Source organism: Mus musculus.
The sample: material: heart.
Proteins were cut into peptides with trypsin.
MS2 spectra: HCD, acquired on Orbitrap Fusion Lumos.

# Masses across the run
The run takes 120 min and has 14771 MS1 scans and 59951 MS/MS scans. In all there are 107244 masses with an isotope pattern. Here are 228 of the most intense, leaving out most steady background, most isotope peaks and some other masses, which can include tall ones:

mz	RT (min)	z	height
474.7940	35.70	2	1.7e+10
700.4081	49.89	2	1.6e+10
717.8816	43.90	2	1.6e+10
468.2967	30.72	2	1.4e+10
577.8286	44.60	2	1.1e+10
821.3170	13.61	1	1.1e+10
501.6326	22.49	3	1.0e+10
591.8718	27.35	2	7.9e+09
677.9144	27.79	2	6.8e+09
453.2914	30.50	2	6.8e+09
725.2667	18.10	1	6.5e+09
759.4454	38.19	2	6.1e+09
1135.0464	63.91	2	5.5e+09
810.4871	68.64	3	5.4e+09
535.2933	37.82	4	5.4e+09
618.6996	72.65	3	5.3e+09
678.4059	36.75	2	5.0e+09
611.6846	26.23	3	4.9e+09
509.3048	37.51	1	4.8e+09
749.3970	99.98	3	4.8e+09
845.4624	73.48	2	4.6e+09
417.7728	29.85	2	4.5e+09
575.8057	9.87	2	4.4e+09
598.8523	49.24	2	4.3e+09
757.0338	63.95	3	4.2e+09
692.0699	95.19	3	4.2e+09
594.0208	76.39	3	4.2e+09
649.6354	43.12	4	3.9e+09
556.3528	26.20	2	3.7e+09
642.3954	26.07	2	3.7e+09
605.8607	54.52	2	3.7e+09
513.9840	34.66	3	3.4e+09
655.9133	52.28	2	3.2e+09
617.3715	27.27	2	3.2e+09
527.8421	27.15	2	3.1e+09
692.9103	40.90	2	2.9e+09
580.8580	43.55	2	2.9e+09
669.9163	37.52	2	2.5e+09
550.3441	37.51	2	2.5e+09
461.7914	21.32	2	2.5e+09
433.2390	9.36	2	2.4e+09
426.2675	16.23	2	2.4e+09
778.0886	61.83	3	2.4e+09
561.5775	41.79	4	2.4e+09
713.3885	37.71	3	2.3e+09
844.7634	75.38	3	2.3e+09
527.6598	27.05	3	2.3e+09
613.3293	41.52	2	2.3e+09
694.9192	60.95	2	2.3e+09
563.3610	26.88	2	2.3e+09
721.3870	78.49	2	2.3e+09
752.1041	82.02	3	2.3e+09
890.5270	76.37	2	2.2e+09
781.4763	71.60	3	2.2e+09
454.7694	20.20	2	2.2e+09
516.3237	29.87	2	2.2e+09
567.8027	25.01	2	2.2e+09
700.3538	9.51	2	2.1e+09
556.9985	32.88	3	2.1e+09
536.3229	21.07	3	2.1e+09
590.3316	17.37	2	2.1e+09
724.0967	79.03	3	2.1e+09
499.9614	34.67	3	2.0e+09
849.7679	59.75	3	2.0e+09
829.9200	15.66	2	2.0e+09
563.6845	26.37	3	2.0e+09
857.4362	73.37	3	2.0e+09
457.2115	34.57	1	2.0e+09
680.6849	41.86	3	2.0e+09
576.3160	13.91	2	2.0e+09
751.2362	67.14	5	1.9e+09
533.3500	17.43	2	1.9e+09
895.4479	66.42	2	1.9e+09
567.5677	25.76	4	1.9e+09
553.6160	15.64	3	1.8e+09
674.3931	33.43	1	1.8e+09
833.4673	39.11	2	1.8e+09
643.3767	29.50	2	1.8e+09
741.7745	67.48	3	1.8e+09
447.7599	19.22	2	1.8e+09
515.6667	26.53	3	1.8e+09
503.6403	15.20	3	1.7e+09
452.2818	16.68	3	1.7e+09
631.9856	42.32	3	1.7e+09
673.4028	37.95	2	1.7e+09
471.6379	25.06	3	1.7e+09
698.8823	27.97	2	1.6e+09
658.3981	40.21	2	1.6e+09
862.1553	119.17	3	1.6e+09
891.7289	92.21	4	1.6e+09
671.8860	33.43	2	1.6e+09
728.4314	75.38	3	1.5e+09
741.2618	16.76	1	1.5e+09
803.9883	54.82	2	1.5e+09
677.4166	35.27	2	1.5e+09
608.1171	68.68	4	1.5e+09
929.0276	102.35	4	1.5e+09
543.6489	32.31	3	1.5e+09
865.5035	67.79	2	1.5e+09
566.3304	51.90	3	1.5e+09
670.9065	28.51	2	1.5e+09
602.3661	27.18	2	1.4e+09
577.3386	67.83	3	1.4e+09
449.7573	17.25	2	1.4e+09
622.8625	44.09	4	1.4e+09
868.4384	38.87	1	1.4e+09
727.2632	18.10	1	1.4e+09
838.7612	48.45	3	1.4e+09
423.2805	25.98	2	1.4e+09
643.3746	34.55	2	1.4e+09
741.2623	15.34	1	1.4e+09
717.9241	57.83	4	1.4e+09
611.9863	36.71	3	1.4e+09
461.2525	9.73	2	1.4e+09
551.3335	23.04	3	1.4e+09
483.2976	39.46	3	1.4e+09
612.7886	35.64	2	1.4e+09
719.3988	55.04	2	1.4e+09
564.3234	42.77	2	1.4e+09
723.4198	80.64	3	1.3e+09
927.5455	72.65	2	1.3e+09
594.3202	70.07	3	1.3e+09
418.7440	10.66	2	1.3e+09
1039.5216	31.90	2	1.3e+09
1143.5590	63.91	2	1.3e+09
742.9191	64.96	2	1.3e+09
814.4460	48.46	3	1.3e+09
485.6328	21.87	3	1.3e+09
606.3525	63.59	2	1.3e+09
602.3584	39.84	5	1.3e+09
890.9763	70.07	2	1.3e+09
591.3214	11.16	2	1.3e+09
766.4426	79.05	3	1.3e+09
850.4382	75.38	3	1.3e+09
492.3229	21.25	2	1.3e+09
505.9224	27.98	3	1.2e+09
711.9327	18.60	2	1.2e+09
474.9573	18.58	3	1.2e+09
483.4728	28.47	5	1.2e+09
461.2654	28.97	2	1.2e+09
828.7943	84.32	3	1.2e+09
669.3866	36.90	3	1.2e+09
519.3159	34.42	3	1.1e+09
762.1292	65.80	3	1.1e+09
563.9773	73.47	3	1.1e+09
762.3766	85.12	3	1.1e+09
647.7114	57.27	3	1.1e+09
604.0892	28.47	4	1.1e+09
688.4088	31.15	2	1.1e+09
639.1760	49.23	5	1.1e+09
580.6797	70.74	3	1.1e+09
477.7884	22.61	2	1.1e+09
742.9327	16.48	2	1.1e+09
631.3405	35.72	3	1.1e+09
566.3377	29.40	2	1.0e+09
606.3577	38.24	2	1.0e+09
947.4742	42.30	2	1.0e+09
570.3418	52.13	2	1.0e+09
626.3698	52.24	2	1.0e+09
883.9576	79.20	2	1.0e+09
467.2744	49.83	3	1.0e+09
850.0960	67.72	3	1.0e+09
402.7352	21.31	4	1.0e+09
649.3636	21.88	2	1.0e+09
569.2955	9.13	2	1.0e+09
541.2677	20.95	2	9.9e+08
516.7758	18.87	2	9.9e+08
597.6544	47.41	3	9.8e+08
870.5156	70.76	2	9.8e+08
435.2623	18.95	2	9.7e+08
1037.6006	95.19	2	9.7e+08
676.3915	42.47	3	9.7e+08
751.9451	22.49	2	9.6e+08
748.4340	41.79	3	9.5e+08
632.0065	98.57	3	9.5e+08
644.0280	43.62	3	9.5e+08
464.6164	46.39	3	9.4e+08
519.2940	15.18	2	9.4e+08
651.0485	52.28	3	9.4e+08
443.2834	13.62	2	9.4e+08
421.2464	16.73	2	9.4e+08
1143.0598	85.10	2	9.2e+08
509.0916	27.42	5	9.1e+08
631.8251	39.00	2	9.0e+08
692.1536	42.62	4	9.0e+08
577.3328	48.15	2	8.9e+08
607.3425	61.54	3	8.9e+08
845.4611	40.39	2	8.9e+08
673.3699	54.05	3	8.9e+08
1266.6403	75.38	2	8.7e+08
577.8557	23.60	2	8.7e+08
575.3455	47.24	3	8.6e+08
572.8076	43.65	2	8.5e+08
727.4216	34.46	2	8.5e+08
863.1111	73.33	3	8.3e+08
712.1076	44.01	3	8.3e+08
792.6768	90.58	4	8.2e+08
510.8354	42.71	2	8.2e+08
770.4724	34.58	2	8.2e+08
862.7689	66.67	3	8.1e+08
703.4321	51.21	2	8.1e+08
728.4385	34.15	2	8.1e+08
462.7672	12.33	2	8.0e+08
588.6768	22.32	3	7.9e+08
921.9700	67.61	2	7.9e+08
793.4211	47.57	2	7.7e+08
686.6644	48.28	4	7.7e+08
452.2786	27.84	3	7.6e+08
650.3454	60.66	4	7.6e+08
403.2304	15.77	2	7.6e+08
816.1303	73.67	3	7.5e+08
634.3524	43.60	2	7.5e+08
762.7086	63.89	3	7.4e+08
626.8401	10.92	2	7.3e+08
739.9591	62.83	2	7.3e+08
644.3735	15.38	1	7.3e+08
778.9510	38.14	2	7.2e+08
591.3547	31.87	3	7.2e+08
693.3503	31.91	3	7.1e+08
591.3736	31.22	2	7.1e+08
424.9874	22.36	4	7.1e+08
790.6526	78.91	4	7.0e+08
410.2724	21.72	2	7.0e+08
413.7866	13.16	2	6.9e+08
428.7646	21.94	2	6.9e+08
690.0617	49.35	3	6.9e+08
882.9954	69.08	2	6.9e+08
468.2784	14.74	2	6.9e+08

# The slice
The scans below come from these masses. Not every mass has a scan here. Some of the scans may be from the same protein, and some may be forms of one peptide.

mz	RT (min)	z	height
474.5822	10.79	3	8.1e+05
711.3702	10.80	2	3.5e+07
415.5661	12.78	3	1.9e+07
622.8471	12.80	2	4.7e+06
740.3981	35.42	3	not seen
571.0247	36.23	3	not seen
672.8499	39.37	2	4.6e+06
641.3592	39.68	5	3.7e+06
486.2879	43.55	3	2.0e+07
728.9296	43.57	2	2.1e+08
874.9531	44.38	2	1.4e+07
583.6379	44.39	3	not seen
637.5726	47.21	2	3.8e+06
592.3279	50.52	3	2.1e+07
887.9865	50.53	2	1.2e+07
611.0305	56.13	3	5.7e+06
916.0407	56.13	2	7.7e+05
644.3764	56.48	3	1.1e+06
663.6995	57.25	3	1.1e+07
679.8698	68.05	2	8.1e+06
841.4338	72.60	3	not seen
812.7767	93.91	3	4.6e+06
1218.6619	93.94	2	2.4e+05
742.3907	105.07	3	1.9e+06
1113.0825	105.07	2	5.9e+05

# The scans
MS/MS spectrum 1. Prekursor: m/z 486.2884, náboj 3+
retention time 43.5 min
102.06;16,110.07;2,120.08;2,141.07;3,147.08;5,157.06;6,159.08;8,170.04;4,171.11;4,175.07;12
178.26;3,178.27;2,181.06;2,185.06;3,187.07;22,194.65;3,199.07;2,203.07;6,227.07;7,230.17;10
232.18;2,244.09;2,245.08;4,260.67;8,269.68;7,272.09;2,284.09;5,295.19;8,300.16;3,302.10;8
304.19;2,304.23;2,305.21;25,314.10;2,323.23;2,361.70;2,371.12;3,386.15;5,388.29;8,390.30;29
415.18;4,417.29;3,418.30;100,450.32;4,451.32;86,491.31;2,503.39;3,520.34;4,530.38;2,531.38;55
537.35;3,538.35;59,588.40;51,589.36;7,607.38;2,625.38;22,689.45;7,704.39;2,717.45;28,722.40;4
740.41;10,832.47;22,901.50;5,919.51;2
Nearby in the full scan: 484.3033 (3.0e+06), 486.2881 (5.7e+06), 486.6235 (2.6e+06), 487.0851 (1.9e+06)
Peptide matches:
1. [TMTpro]-ILGEDSSK[TMTpro] (0.99)
Protein: Serpin B6 (Serpinb6, Q60854)
Marked peaks:
- y1, 451.32
- y2, 538.35
- y2(2+), 269.68
- y3, 625.38
- y4, 740.41
- b1, 418.30
- b2, 531.38
- b3, 588.40
- b4, 717.45
- b5, 832.47
- b6, 919.51
- y2-18, 520.34
- y2-18(2+), 260.67
- y3-18, 607.38
- y3-18(2+), 304.19
- y4-18, 722.40
- y4-18(2+), 361.70
- b6-18, 901.50
- a1, 390.30
- a2, 503.39
- a4, 689.45
- int(SS-28), 147.08
- int(SS-18), 157.06
- int(GE-28), 159.08
- int(LG), 171.11
- int(SS), 175.07
- int(DS-18), 185.06
- int(GE), 187.07
- int(DS), 203.07
- int(ED-18), 227.07
- int(ED), 245.08
- int(GED-18), 284.09
- int(LGE), 300.16
- int(GED), 302.10
- int(LGED), 415.18
- immonium E, 102.06
- intact tag, 305.21

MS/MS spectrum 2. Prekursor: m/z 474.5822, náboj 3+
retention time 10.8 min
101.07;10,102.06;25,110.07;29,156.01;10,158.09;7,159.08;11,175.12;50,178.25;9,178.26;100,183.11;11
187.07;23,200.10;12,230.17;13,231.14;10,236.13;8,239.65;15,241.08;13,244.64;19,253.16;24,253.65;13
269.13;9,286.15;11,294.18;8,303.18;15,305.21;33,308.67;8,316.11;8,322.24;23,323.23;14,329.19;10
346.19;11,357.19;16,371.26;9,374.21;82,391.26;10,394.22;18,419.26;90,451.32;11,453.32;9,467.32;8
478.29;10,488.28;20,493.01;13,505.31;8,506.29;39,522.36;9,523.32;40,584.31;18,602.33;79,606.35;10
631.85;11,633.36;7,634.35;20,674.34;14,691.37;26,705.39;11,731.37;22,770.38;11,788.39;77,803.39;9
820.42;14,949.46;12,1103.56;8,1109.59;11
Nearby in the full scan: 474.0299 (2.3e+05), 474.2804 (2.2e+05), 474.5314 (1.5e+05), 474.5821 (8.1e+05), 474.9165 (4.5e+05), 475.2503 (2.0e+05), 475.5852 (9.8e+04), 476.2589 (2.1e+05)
Peptide matches:
1. [TMTpro]-NSQGEEVAQR (0.99)
Protein: Lamin-B1 (Lmnb1, P14733)
Marked peaks:
- y1, 175.12
- y2, 303.18
- y3, 374.21
- y5, 602.33
- y6, 731.37
- y7, 788.39
- b1, 419.26
- b2, 506.29
- b3, 634.35
- b4, 691.37
- b5, 820.42
- b6, 949.46
- y1-17, 158.09
- y2-17, 286.15
- y3-17, 357.19
- y5-18, 584.31
- y7-18, 770.38
- b2-18, 488.28
- b4-17, 674.34
- b5-17, 803.39
- a1, 391.26
- a2, 478.29
- a3, 606.35
- int(GE-28), 159.08
- int(GE), 187.07
- int(AQ), 200.10
- int(GEE), 316.11
- immonium Q, 101.07
- immonium E, 102.06
- intact tag, 305.21

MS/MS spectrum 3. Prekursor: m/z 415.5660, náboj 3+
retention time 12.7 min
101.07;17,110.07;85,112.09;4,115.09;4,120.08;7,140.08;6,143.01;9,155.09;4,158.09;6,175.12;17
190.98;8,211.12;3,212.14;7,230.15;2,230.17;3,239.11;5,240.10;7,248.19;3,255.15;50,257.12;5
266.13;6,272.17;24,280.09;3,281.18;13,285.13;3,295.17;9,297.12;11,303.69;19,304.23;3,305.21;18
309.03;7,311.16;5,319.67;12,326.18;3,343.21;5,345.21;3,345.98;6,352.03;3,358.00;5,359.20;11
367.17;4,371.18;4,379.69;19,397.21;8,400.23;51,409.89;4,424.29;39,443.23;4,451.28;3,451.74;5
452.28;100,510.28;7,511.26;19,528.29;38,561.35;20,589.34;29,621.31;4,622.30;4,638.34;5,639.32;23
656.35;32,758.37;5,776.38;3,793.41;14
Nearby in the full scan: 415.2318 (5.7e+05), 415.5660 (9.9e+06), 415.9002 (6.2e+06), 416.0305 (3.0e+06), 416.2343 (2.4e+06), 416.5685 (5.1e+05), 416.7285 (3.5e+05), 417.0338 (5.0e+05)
Peptide matches:
1. [TMTpro]-FHQQGAPR (0.99)
Protein: Lamin-B1 (Lmnb1, P14733)
Marked peaks:
- y1, 175.12
- y2, 272.17
- y3, 343.21
- y4, 400.23
- y5, 528.29
- y6, 656.35
- y7, 793.41
- y7(2+), 397.21
- b1, 452.28
- b2, 589.34
- b2(2+), 295.17
- b3(2+), 359.20
- b5(2+), 451.74
- y1-17, 158.09
- y2-17, 255.15
- y3-17, 326.18
- y5-17, 511.26
- y6-17, 639.32
- y7-17, 776.38
- b5-17(2+), 443.23
- a1, 424.29
- a2, 561.35
- parent-17(3+), 409.89
- int(QQ), 257.12
- int(HQ), 266.13
- immonium Q, 101.07
- immonium H, 110.07
- immonium R-17, 112.09
- immonium F, 120.08
- intact tag, 305.21

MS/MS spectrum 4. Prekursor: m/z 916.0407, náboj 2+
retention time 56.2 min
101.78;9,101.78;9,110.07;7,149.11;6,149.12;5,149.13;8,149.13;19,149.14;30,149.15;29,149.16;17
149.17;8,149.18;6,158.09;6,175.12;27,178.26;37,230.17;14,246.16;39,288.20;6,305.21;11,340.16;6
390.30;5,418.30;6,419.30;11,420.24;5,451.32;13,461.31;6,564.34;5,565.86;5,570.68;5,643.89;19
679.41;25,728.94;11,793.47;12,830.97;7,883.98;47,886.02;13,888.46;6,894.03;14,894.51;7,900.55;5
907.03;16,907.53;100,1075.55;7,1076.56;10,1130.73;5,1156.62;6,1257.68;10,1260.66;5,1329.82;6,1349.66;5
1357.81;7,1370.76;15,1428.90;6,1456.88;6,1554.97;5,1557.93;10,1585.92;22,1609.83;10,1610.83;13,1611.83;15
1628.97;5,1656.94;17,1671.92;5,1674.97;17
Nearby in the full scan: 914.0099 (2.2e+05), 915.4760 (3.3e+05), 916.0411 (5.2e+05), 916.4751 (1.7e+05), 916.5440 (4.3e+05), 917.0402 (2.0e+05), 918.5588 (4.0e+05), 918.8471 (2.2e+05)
Peptide matches:
1. [TMTpro]-RLTLEQLQAVEAR (0.99)
Protein: U8 snoRNA-decapping enzyme (Nudt16, Q6P3D0)
Marked peaks:
- y1, 175.12
- y2, 246.16
- y10, 1156.62
- y11, 1257.68
- y12, 1370.76
- b1, 461.31
- b8(2+), 643.89
- b9, 1357.81
- b9(2+), 679.41
- b10, 1456.88
- b10(2+), 728.94
- b11, 1585.92
- b11(2+), 793.47
- y1-17, 158.09
- b5-17, 900.55
- a9, 1329.82
- a11, 1557.93
- parent-18(2+), 907.03
- parent-17(2+), 907.53
- intact tag, 305.21

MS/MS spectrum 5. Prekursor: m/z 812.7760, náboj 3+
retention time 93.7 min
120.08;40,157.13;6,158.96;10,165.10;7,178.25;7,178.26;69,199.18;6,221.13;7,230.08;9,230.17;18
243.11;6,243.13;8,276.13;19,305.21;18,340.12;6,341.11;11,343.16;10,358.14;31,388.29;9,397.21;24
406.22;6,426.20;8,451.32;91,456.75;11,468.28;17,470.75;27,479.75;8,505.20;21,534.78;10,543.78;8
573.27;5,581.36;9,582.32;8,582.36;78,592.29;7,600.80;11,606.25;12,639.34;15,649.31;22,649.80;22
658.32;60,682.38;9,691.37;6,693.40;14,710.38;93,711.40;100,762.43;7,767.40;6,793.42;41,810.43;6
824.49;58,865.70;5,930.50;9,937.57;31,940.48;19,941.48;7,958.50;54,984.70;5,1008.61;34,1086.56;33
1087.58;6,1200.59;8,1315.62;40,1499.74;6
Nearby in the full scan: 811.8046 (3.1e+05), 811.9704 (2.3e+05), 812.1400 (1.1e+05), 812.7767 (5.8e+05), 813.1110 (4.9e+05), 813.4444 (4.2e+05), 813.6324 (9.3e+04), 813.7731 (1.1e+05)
Peptide matches:
1. [TMTpro]-YNGATFQNDIALIEMK[TMTpro] (0.99)
Protein: Complement factor I (Cfi, Q61129)
Marked peaks:
- y1, 451.32
- y2, 582.36
- y3, 711.40
- y4, 824.49
- y5, 937.57
- y6, 1008.61
- b1, 468.28
- b2, 582.32
- b3, 639.34
- b4, 710.38
- b6, 958.50
- b7, 1086.56
- b9, 1315.62
- b11, 1499.74
- y3-18, 693.40
- b5-18, 793.42
- b6-18, 940.48
- b6-17, 941.48
- a4, 682.38
- a6, 930.50
- int(ND), 230.08
- int(QN), 243.11
- int(IE), 243.13
- int(FQ), 276.13
- int(NDI), 343.16
- int(QND), 358.14
- int(FQND), 505.20
- immonium F, 120.08
- intact tag, 305.21

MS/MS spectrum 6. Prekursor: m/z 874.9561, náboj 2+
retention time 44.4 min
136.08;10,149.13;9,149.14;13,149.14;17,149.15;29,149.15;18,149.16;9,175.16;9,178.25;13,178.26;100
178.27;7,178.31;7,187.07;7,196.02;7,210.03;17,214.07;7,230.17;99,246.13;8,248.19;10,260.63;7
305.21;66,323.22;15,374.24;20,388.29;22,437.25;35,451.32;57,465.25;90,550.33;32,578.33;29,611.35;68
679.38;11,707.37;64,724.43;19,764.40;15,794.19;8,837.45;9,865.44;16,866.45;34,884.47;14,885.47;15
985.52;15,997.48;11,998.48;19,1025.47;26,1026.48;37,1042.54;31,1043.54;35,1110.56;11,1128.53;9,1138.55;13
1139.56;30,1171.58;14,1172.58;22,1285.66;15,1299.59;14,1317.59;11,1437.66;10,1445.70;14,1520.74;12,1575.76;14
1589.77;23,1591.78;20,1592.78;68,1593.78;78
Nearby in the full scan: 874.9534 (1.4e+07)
Peptide matches:
1. [TMTpro]-C[Carbamidomethyl]IEGTC[Carbamidomethyl]IC[Carbamidomethyl]K[TMTpro] (0.99)
Protein: Complement factor I (Cfi, Q61129)
Marked peaks:
- y1, 451.32
- y2, 611.35
- y3, 724.43
- y4, 884.47
- y5, 985.52
- y6, 1042.54
- y7, 1171.58
- b1, 465.25
- b2, 578.33
- b3, 707.37
- b4, 764.40
- b5, 865.44
- b6, 1025.47
- b7, 1138.55
- a1, 437.25
- a2, 550.33
- a3, 679.38
- a5, 837.45
- a6, 997.48
- a7, 1110.56
- parent-17(2+), 866.45
- intact tag, 305.21
- y4 13C, 885.47
- y6 13C, 1043.54

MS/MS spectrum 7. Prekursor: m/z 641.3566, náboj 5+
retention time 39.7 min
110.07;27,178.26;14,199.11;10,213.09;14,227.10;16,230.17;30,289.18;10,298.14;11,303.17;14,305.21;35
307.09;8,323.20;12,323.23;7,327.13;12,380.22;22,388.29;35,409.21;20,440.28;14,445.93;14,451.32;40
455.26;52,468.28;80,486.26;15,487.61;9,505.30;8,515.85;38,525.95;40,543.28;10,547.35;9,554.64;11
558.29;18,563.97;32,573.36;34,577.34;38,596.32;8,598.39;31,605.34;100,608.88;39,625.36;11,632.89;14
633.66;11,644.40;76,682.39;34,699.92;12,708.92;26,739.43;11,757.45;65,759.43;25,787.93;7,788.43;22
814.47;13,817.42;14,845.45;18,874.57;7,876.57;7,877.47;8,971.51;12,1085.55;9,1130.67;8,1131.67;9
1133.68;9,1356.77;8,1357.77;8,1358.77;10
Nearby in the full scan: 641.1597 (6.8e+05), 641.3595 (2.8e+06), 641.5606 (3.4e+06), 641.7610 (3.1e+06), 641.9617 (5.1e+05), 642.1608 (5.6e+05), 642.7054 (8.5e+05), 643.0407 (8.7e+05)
Peptide matches:
1. [TMTpro]-YHPDK[TMTpro]NPDNPEAADK[TMTpro]FK[TMTpro] (0.99)
Protein: DnaJ homolog subfamily C member 5 (Dnajc5, P60904)
Marked peaks:
- y1, 451.32
- y2, 598.39
- y3(2+), 515.85
- y4(2+), 573.36
- y5(2+), 608.88
- y6(2+), 644.40
- y7(2+), 708.92
- y8(2+), 757.45
- y8(3+), 505.30
- y9(2+), 814.47
- b1, 468.28
- b2, 605.34
- b2(2+), 303.17
- b4, 817.42
- b4(2+), 409.21
- b5(2+), 625.36
- b6(2+), 682.39
- b6(3+), 455.26
- b7(3+), 487.61
- b8(2+), 788.43
- b8(3+), 525.95
- b9(2+), 845.45
- b9(3+), 563.97
- b10(3+), 596.32
- y7-18(2+), 699.92
- a1, 440.28
- a2, 577.34
- int(PE-28), 199.11
- int(PD), 213.09
- int(PE), 227.10
- int(PEA), 298.14
- int(NPD), 327.13
- int(K[TMTpro]N), 547.35
- int(PDK[TMTpro]N), 759.43
- int(PDK[TMTpro]NPD), 971.51
- immonium H, 110.07
- intact tag, 305.21

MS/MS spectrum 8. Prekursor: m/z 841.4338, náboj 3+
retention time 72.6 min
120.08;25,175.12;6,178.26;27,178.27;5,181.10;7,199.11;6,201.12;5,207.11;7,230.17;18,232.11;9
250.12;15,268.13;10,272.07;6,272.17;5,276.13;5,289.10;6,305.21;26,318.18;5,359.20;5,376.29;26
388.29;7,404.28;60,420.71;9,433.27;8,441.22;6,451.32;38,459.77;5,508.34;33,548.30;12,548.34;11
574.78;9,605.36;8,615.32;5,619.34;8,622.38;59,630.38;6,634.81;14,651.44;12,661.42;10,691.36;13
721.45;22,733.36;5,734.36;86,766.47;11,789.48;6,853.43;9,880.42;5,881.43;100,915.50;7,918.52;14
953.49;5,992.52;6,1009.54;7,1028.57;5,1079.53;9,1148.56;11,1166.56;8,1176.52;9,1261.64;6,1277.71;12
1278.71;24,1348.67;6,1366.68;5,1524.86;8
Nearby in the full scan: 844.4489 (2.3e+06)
Peptide matches:
1. [TMTpro]-QDADFPTSLSFQC[Carbamidomethyl]VNGK[TMTpro] (0.99)
Protein: Complement factor I (Cfi, Q61129)
Marked peaks:
- y1, 451.32
- y2, 508.34
- y3, 622.38
- y4, 721.45
- y6, 1009.54
- b1, 433.27
- b2, 548.30
- b3, 619.34
- b4, 734.36
- b5, 881.43
- b7, 1079.53
- b8, 1166.56
- b10, 1366.68
- y3-17, 605.36
- y6-17, 992.52
- b8-18, 1148.56
- b9-18, 1261.64
- b10-18, 1348.67
- a5, 853.43
- int(PT-18), 181.10
- int(PT), 199.11
- int(SL), 201.12
- int(FQ), 276.13
- int(QC[Carbamidomethyl]), 289.10
- immonium F, 120.08
- intact tag, 305.21
Probable co-eluting peptide: [TMTpro]-VPEWVDTVK[TMTpro], 2+, precursor 840.99. Ions: b3 630.38, y3 651.44, y4 766.47, y8 1277.71

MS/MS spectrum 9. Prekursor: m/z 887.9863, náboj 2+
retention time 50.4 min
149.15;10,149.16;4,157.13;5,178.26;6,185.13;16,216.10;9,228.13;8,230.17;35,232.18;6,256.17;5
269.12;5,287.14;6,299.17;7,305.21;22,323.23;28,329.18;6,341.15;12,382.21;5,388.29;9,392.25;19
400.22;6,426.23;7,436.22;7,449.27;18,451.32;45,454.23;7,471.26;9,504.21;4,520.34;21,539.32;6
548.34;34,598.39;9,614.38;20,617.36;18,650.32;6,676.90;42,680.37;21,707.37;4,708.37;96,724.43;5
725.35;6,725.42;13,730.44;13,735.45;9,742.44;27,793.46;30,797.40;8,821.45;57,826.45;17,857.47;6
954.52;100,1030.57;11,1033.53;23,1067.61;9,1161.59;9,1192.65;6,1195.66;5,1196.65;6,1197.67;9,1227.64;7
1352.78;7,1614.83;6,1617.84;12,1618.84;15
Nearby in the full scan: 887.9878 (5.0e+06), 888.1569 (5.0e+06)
Peptide matches:
1. [TMTpro]-SGVC[Carbamidomethyl]IPDQYK[TMTpro] (0.99)
Protein: Complement factor I (Cfi, Q61129)
Marked peaks:
- y1, 451.32
- y2, 614.38
- y3, 742.44
- y4, 857.47
- y5, 954.52
- y6, 1067.61
- y7, 1227.64
- b1, 392.25
- b2, 449.27
- b3, 548.34
- b4, 708.37
- b5, 821.45
- b7, 1033.53
- b8, 1161.59
- y3-18, 724.43
- y3-17, 725.42
- a3, 520.34
- a4, 680.37
- a5, 793.46
- int(PDQ), 341.15
- int(IPDQ), 454.23
- int(PDQY), 504.21
- intact tag, 305.21

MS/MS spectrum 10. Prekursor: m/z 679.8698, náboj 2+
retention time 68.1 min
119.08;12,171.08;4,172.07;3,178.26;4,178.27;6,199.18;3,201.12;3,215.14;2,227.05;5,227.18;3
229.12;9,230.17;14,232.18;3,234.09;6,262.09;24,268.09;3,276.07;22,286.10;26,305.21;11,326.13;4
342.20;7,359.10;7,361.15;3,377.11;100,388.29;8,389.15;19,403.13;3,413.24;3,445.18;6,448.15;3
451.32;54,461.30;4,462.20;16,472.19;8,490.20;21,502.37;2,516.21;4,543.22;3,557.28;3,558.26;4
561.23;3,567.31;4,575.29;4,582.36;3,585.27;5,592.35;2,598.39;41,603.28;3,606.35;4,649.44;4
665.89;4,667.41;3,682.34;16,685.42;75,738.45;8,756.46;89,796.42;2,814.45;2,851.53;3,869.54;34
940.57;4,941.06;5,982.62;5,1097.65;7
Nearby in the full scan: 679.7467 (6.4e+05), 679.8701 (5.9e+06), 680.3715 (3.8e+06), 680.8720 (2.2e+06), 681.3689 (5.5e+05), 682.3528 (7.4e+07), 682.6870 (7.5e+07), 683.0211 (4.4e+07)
Peptide matches:
1. TC[Carbamidomethyl]DLLASFK[TMTpro] (0.99)
Protein: Serpin B6 (Serpinb6, Q60854)
Marked peaks:
- y1, 451.32
- y2, 598.39
- y3, 685.42
- y4, 756.46
- y5, 869.54
- y6, 982.62
- y7, 1097.65
- b2, 262.09
- b3, 377.11
- b4, 490.20
- b5, 603.28
- y3-18, 667.41
- y4-18, 738.45
- y5-18, 851.53
- b3-18, 359.10
- b4-18, 472.19
- b5-18, 585.27
- a2, 234.09
- a4, 462.20
- a5, 575.29
- int(LL-28), 199.18
- int(DL-28), 201.12
- int(LL), 227.18
- int(DL), 229.12
- int(C[Carbamidomethyl]D), 276.07
- int(DLL), 342.20
- int(C[Carbamidomethyl]DL), 389.15
- int(DLLA), 413.24
- intact tag, 305.21

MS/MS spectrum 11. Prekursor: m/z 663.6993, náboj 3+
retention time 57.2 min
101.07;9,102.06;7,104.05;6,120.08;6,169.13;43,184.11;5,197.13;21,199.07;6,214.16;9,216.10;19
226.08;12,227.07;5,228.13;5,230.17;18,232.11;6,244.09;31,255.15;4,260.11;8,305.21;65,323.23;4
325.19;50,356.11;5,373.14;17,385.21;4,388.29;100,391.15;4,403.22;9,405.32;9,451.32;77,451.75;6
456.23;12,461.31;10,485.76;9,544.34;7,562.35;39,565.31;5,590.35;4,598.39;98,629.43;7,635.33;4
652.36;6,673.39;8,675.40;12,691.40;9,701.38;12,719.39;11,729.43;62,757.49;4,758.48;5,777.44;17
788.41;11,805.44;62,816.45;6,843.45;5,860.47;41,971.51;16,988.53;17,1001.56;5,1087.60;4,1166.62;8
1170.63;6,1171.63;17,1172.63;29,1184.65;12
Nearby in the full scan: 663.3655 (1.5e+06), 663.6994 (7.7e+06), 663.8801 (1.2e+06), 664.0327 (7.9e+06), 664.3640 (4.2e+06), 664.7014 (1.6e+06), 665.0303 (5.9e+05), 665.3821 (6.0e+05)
Peptide matches:
1. NEEK[TMTpro]PVQMMFK[TMTpro] (0.99)
Protein: Serpin B6 (Serpinb6, Q60854)
Marked peaks:
- y1, 451.32
- y2, 598.39
- y3, 729.43
- y4, 860.47
- y5, 988.53
- y6, 1087.60
- y7, 1184.65
- b2, 244.09
- b3, 373.14
- b4, 805.44
- b4(2+), 403.22
- b5(2+), 451.75
- b6, 1001.56
- b7(2+), 565.31
- y5-17, 971.51
- b2-18, 226.08
- b2-17, 227.07
- b3-17, 356.11
- b4-17, 788.41
- a2, 216.10
- a4, 777.44
- int(PV-28), 169.13
- int(PV), 197.13
- int(VQ), 228.13
- int(QM-28), 232.11
- int(QM), 260.11
- int(PVQ), 325.19
- int(QMM), 391.15
- int(PVQM), 456.23
- int(EK[TMTpro]-18), 544.34
- int(EK[TMTpro]), 562.35
- int(K[TMTpro]PV), 629.43
- int(EEK[TMTpro]-18), 673.39
- int(EEK[TMTpro]), 691.40
- int(K[TMTpro]PVQ), 757.49
- immonium Q, 101.07
- immonium E, 102.06
- immonium M, 104.05
- immonium F, 120.08
- intact tag, 305.21

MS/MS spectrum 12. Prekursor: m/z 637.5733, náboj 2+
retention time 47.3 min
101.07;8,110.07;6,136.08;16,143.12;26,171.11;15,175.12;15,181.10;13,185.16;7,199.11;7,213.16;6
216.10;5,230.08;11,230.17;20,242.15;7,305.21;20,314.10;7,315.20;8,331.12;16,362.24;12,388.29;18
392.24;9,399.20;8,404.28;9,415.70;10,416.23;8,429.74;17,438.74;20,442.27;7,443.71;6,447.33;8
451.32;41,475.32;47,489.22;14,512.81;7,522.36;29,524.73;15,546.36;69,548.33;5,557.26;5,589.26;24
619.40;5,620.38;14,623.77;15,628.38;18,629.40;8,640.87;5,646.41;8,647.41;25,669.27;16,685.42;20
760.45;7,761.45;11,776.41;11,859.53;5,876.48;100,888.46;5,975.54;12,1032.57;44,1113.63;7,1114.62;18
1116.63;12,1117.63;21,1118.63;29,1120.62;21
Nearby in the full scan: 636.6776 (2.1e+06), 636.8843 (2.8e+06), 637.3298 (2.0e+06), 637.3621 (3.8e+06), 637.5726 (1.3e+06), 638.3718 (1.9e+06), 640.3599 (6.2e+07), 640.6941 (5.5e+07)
Peptide matches: no peptide assigned

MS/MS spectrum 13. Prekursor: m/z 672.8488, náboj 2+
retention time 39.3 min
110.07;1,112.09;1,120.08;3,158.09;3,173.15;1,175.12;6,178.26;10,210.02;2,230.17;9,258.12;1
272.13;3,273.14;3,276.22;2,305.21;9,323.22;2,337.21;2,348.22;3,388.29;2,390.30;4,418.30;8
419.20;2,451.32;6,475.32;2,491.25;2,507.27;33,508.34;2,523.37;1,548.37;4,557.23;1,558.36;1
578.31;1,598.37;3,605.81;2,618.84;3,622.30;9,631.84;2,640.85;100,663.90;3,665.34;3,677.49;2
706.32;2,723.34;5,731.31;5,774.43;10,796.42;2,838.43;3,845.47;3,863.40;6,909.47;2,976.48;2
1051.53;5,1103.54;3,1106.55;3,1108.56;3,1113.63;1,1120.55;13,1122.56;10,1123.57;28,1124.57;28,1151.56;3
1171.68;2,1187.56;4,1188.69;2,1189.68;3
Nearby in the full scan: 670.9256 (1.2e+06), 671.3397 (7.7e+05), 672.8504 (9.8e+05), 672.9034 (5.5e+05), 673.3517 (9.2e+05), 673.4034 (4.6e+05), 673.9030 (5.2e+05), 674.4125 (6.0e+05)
Peptide matches:
1. [TMTpro]-LGM[Oxidation]TDAFGGR (0.99)
Protein: Serpin B6 (Serpinb6, Q60854)
Marked peaks:
- y1, 175.12
- y5, 507.27
- y6, 622.30
- y7, 723.34
- b1, 418.30
- b2, 475.32
- b5, 838.43
- b6, 909.47
- y1-17, 158.09
- y3-17, 272.13
- y4-17, 419.20
- y7-17, 706.32
- y9-64, 863.40
- b3-64, 558.36
- b5-64, 774.43
- b6-64, 845.47
- a1, 390.30
- parent-64(2+), 640.85
- immonium R-17, 112.09
- immonium F, 120.08
- intact tag, 305.21

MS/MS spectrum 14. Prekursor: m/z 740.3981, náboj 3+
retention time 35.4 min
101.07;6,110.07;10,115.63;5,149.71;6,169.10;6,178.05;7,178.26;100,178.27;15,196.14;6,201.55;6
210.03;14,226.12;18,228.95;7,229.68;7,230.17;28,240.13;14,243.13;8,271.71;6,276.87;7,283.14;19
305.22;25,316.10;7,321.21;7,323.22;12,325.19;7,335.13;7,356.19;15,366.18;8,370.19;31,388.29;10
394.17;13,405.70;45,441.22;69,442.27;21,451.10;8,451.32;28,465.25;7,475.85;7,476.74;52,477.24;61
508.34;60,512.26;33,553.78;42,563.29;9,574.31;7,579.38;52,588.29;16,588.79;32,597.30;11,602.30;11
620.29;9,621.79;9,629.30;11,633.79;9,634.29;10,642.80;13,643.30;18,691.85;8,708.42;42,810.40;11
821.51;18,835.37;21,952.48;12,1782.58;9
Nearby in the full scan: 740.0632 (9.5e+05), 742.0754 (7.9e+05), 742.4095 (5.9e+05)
Peptide matches:
1. [TMTpro]-HC[Carbamidomethyl]HAAAATC[Carbamidomethyl]ILEAGK[TMTpro] picked at isotope +1 (0.99)
Protein: COMM domain-containing protein 3 (Commd3, Q63829)
Marked peaks:
- y1, 451.32
- y2, 508.34
- y3, 579.38
- y4, 708.42
- y5, 821.51
- b1, 442.27
- b2, 602.30
- b3(2+), 370.19
- b4, 810.40
- b4(2+), 405.70
- b5(2+), 441.22
- b6, 952.48
- b6(2+), 476.74
- b7(2+), 512.26
- b9(2+), 642.80
- b8-18(2+), 553.78
- b9-18(2+), 633.79
- a2, 574.31
- int(LE), 243.13
- immonium H, 110.07
- intact tag, 305.22
- b6(2+) 13C, 477.24
- b9-18(2+) 13C, 634.29
- b9(2+) 13C, 643.30

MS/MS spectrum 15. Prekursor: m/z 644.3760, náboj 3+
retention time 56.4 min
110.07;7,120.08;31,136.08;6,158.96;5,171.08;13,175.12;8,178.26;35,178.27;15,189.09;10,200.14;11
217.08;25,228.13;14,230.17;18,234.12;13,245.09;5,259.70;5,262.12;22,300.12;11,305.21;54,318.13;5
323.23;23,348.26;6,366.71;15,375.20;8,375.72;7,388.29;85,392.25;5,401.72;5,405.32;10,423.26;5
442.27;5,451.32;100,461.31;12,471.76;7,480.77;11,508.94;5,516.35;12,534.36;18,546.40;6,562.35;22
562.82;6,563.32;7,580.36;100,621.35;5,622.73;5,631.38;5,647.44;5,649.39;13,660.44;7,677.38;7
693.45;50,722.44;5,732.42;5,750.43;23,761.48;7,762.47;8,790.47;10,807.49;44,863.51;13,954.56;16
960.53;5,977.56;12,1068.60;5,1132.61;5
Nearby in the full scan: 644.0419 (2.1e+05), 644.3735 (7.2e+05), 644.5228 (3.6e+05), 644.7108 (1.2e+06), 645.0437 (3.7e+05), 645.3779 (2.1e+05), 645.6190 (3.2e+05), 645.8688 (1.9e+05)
Peptide matches:
1. TDTK[TMTpro]LNFNLEK[TMTpro] (0.99)
Protein: Mitochondrial calcium uniporter regulator 1 (Mcur1, Q9CXD6)
Marked peaks:
- y1, 451.32
- y2, 580.36
- y3, 693.45
- y4, 807.49
- y5, 954.56
- y6, 1068.60
- b2, 217.08
- b3, 318.13
- b4, 750.43
- b4(2+), 375.72
- b5, 863.51
- b6, 977.56
- b7(2+), 562.82
- y2-18, 562.35
- y4-17, 790.47
- b3-18, 300.12
- b4-18, 732.42
- b4-18(2+), 366.71
- b5-18(2+), 423.26
- b6-17, 960.53
- b6-17(2+), 480.77
- a2, 189.09
- a4, 722.44
- int(LN-28), 200.14
- int(LN), 228.13
- int(NF-28), 234.12
- int(NF), 262.12
- int(LNF), 375.20
- int(TK[TMTpro]-18), 516.35
- int(TK[TMTpro]), 534.36
- int(K[TMTpro]L), 546.40
- int(DTK[TMTpro]-18), 631.38
- int(TK[TMTpro]L), 647.44
- int(DTK[TMTpro]), 649.39
- int(K[TMTpro]LN), 660.44
- int(TK[TMTpro]LN), 761.48
- int(DTK[TMTpro]L), 762.47
- immonium F, 120.08
- intact tag, 305.21
- b7(2+) 13C, 563.32

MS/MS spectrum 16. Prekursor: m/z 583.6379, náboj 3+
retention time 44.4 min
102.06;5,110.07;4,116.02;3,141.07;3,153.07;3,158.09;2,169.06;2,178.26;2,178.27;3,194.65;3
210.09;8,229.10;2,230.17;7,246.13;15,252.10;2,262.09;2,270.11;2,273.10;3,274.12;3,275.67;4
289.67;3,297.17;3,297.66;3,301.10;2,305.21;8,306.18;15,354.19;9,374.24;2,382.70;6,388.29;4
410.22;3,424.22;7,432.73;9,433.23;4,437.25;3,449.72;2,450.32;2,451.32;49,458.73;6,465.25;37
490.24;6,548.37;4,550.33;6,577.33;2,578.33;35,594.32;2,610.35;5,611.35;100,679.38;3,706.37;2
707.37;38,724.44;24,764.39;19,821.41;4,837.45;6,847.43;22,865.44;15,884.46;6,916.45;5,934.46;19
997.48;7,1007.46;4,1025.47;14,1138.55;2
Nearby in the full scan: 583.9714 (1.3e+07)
The same neutral mass as scan 6, in a different charge state and at about the same time. Recurring here: scan 6's b4, b5, b6, b7, y1, y2, y3 and y4.
Peptide matches:
1. [TMTpro]-C[Carbamidomethyl]IEGTC[Carbamidomethyl]IC[Carbamidomethyl]K[TMTpro] (0.99)
Protein: Complement factor I (Cfi, Q61129)
Marked peaks:
- y1, 451.32
- y2, 611.35
- y2(2+), 306.18
- y3, 724.44
- y4, 884.46
- b1, 465.25
- b2, 578.33
- b3, 707.37
- b4, 764.39
- b5, 865.44
- b6, 1025.47
- b7, 1138.55
- y2-17, 594.32
- y2-17(2+), 297.66
- b5-18, 847.43
- b6-18, 1007.46
- a1, 437.25
- a2, 550.33
- a3, 679.38
- a5, 837.45
- a6, 997.48
- int(C[Carbamidomethyl]I-28), 246.13
- int(TC[Carbamidomethyl]), 262.09
- int(C[Carbamidomethyl]I), 274.12
- immonium E, 102.06
- intact tag, 305.21

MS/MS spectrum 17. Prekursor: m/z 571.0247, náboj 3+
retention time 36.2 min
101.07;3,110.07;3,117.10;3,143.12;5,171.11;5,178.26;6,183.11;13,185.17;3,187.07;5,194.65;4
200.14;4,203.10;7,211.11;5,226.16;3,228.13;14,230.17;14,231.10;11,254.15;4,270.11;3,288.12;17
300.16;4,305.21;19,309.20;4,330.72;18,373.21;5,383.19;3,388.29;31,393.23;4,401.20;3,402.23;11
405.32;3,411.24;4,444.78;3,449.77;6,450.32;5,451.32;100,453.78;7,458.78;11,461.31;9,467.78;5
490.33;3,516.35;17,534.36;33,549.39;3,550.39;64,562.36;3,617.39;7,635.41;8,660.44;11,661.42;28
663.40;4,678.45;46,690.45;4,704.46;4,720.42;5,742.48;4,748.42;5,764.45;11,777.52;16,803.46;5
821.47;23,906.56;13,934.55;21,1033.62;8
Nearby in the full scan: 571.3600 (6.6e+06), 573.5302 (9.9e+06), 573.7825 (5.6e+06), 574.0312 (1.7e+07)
Peptide matches:
1. TK[TMTpro]TEGLVQVK[TMTpro] (0.99)
Protein: Complement factor I (Cfi, Q61129)
Marked peaks:
- y1, 451.32
- y1(2+), 226.16
- y2, 550.39
- y3, 678.45
- y4, 777.52
- b2, 534.36
- b3, 635.41
- b4, 764.45
- b5, 821.47
- b5(2+), 411.24
- b6, 934.55
- b6(2+), 467.78
- b7, 1033.62
- y3-18, 660.44
- y3-17, 661.42
- b2-18, 516.35
- b3-18, 617.39
- b3-18(2+), 309.20
- b5-18, 803.46
- b5-18(2+), 402.23
- b6-18(2+), 458.78
- a6, 906.56
- int(GL-28), 143.12
- int(GL), 171.11
- int(EG), 187.07
- int(VQ-28), 200.14
- int(TE-28), 203.10
- int(VQ), 228.13
- int(TE), 231.10
- int(TEG-18), 270.11
- int(TEG), 288.12
- int(EGL), 300.16
- int(TEGL), 401.20
- int(K[TMTpro]TE), 663.40
- int(K[TMTpro]TEG), 720.42
- immonium Q, 101.07
- intact tag, 305.21

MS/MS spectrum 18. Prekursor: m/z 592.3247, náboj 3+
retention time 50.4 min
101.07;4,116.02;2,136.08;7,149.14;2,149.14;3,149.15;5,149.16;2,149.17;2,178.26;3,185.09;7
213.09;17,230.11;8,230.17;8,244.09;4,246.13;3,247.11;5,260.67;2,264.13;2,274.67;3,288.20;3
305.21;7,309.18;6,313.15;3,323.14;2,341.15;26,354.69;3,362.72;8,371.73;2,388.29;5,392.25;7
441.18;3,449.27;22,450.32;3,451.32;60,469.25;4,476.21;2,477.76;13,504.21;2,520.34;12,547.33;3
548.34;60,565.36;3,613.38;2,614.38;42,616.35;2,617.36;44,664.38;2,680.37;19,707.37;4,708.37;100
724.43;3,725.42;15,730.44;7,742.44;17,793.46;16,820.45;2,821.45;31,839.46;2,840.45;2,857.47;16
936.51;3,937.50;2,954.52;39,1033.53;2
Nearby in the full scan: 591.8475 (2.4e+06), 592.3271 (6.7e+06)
The same neutral mass as scan 9, at another charge and at about the same time. Recurring here: scan 9's b4, b5, b7, y1, y2, y3, y4 and y5.
Peptide matches:
1. [TMTpro]-SGVC[Carbamidomethyl]IPDQYK[TMTpro] (0.99)
Protein: Complement factor I (Cfi, Q61129)
Marked peaks:
- y1, 451.32
- y2, 614.38
- y3, 742.44
- y3(2+), 371.73
- y4, 857.47
- y5, 954.52
- y5(2+), 477.76
- b1, 392.25
- b2, 449.27
- b3, 548.34
- b4, 708.37
- b5, 821.45
- b7, 1033.53
- y3-18, 724.43
- y3-17, 725.42
- y4-18, 839.46
- y4-17, 840.45
- y5-18, 936.51
- y5-17, 937.50
- y5-17(2+), 469.25
- a3, 520.34
- a4, 680.37
- a5, 793.46
- int(PD-28), 185.09
- int(PD), 213.09
- int(DQ), 244.09
- int(PDQ), 341.15
- int(PDQY), 504.21
- immonium Q, 101.07
- immonium Y, 136.08
- intact tag, 305.21

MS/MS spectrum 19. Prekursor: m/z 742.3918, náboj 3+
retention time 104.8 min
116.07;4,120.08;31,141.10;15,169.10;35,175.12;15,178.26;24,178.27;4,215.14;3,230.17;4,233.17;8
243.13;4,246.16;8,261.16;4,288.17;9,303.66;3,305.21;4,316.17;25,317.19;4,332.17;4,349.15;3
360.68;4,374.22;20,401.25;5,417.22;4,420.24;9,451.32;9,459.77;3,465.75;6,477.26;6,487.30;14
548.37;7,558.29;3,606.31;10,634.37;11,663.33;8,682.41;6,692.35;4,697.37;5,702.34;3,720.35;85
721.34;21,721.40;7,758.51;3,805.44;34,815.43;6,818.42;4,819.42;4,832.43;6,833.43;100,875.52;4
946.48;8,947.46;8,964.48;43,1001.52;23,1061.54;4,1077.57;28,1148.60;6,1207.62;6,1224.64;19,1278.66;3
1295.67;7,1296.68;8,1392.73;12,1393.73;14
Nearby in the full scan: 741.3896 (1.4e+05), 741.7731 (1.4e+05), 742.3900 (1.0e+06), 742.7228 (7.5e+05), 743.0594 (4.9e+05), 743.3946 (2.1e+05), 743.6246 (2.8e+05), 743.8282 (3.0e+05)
Peptide matches:
1. [TMTpro]-DGEGGLPAFLENSFIGAAR (0.99)
Protein: U8 snoRNA-decapping enzyme (Nudt16, Q6P3D0)
Marked peaks:
- y1, 175.12
- y2, 246.16
- y3, 317.19
- y4, 374.22
- y5, 487.30
- y6, 634.37
- y7, 721.40
- y9, 964.48
- y10, 1077.57
- y11, 1224.64
- y12, 1295.67
- y13, 1392.73
- b1, 420.24
- b2, 477.26
- b3, 606.31
- b4, 663.33
- b5, 720.35
- b6, 833.43
- b8, 1001.52
- b9, 1148.60
- y8-17, 818.42
- y9-18, 946.48
- y9-17, 947.46
- y11-17, 1207.62
- b5-18, 702.34
- b6-18, 815.43
- a5, 692.35
- a6, 805.44
- int(PA-28), 141.10
- int(PA), 169.10
- int(LE-28), 215.14
- int(FL-28), 233.17
- int(LE), 243.13
- int(FL), 261.16
- int(PAF), 316.17
- int(NSF), 349.15
- int(PAFLE), 558.29
- immonium F, 120.08
- intact tag, 305.21
- y12 13C, 1296.68
- y13 13C, 1393.73

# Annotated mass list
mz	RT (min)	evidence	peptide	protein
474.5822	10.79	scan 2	[TMTpro]-NSQGEEVAQR	Lmnb1
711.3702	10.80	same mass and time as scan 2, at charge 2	[TMTpro]-NSQGEEVAQR	Lmnb1
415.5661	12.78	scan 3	[TMTpro]-FHQQGAPR	Lmnb1
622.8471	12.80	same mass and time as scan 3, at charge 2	[TMTpro]-FHQQGAPR	Lmnb1
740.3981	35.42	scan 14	[TMTpro]-HC[Carbamidomethyl]HAAAATC[Carbamidomethyl]ILEAGK[TMTpro] picked at isotope +1	Commd3
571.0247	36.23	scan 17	TK[TMTpro]TEGLVQVK[TMTpro]	Cfi
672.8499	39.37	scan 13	[TMTpro]-LGM[Oxidation]TDAFGGR	Serpinb6
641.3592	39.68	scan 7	[TMTpro]-YHPDK[TMTpro]NPDNPEAADK[TMTpro]FK[TMTpro]	Dnajc5
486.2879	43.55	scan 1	[TMTpro]-ILGEDSSK[TMTpro]	Serpinb6
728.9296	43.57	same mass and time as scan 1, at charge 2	[TMTpro]-ILGEDSSK[TMTpro]	Serpinb6
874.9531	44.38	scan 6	[TMTpro]-C[Carbamidomethyl]IEGTC[Carbamidomethyl]IC[Carbamidomethyl]K[TMTpro]	Cfi
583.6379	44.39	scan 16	[TMTpro]-C[Carbamidomethyl]IEGTC[Carbamidomethyl]IC[Carbamidomethyl]K[TMTpro]	Cfi
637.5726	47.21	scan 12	unknown	-
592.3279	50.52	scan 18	[TMTpro]-SGVC[Carbamidomethyl]IPDQYK[TMTpro]	Cfi
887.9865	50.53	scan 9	[TMTpro]-SGVC[Carbamidomethyl]IPDQYK[TMTpro]	Cfi
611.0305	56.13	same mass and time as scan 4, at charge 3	[TMTpro]-RLTLEQLQAVEAR	Nudt16
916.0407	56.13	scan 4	[TMTpro]-RLTLEQLQAVEAR	Nudt16
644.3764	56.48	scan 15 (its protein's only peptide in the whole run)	TDTK[TMTpro]LNFNLEK[TMTpro]	Mcur1 (rests on one peptide)
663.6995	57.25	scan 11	NEEK[TMTpro]PVQMMFK[TMTpro]	Serpinb6
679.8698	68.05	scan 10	TC[Carbamidomethyl]DLLASFK[TMTpro]	Serpinb6
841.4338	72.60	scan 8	[TMTpro]-QDADFPTSLSFQC[Carbamidomethyl]VNGK[TMTpro]	Cfi
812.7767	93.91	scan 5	[TMTpro]-YNGATFQNDIALIEMK[TMTpro]	Cfi
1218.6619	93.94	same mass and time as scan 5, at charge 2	[TMTpro]-YNGATFQNDIALIEMK[TMTpro]	Cfi
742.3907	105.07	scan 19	[TMTpro]-DGEGGLPAFLENSFIGAAR	Nudt16
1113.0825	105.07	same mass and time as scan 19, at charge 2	[TMTpro]-DGEGGLPAFLENSFIGAAR	Nudt16

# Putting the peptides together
- Scans 1, 10, 11 and 13: 4 peptides of Serpin B6 (Serpinb6, Q60854). These scans cover residues 18-25, 101-109, 194-204 and 291-300 of its 378 residues.
- Scans 2 and 3: 2 peptides of Lamin-B1 (Lmnb1, P14733). These scans cover residues 534-543 and 572-579 of its 588 residues.
- Scans 4 and 19: 2 peptides of U8 snoRNA-decapping enzyme (Nudt16, Q6P3D0). These scans cover residues 114-126 and 150-168 of its 195 residues.
- Scans 5, 6, 8, 9, 16, 17 and 18: 5 peptides of Complement factor I (Cfi, Q61129). These scans cover residues 57-65, 124-133, 222-238, 273-282 and 441-456 of its 603 residues.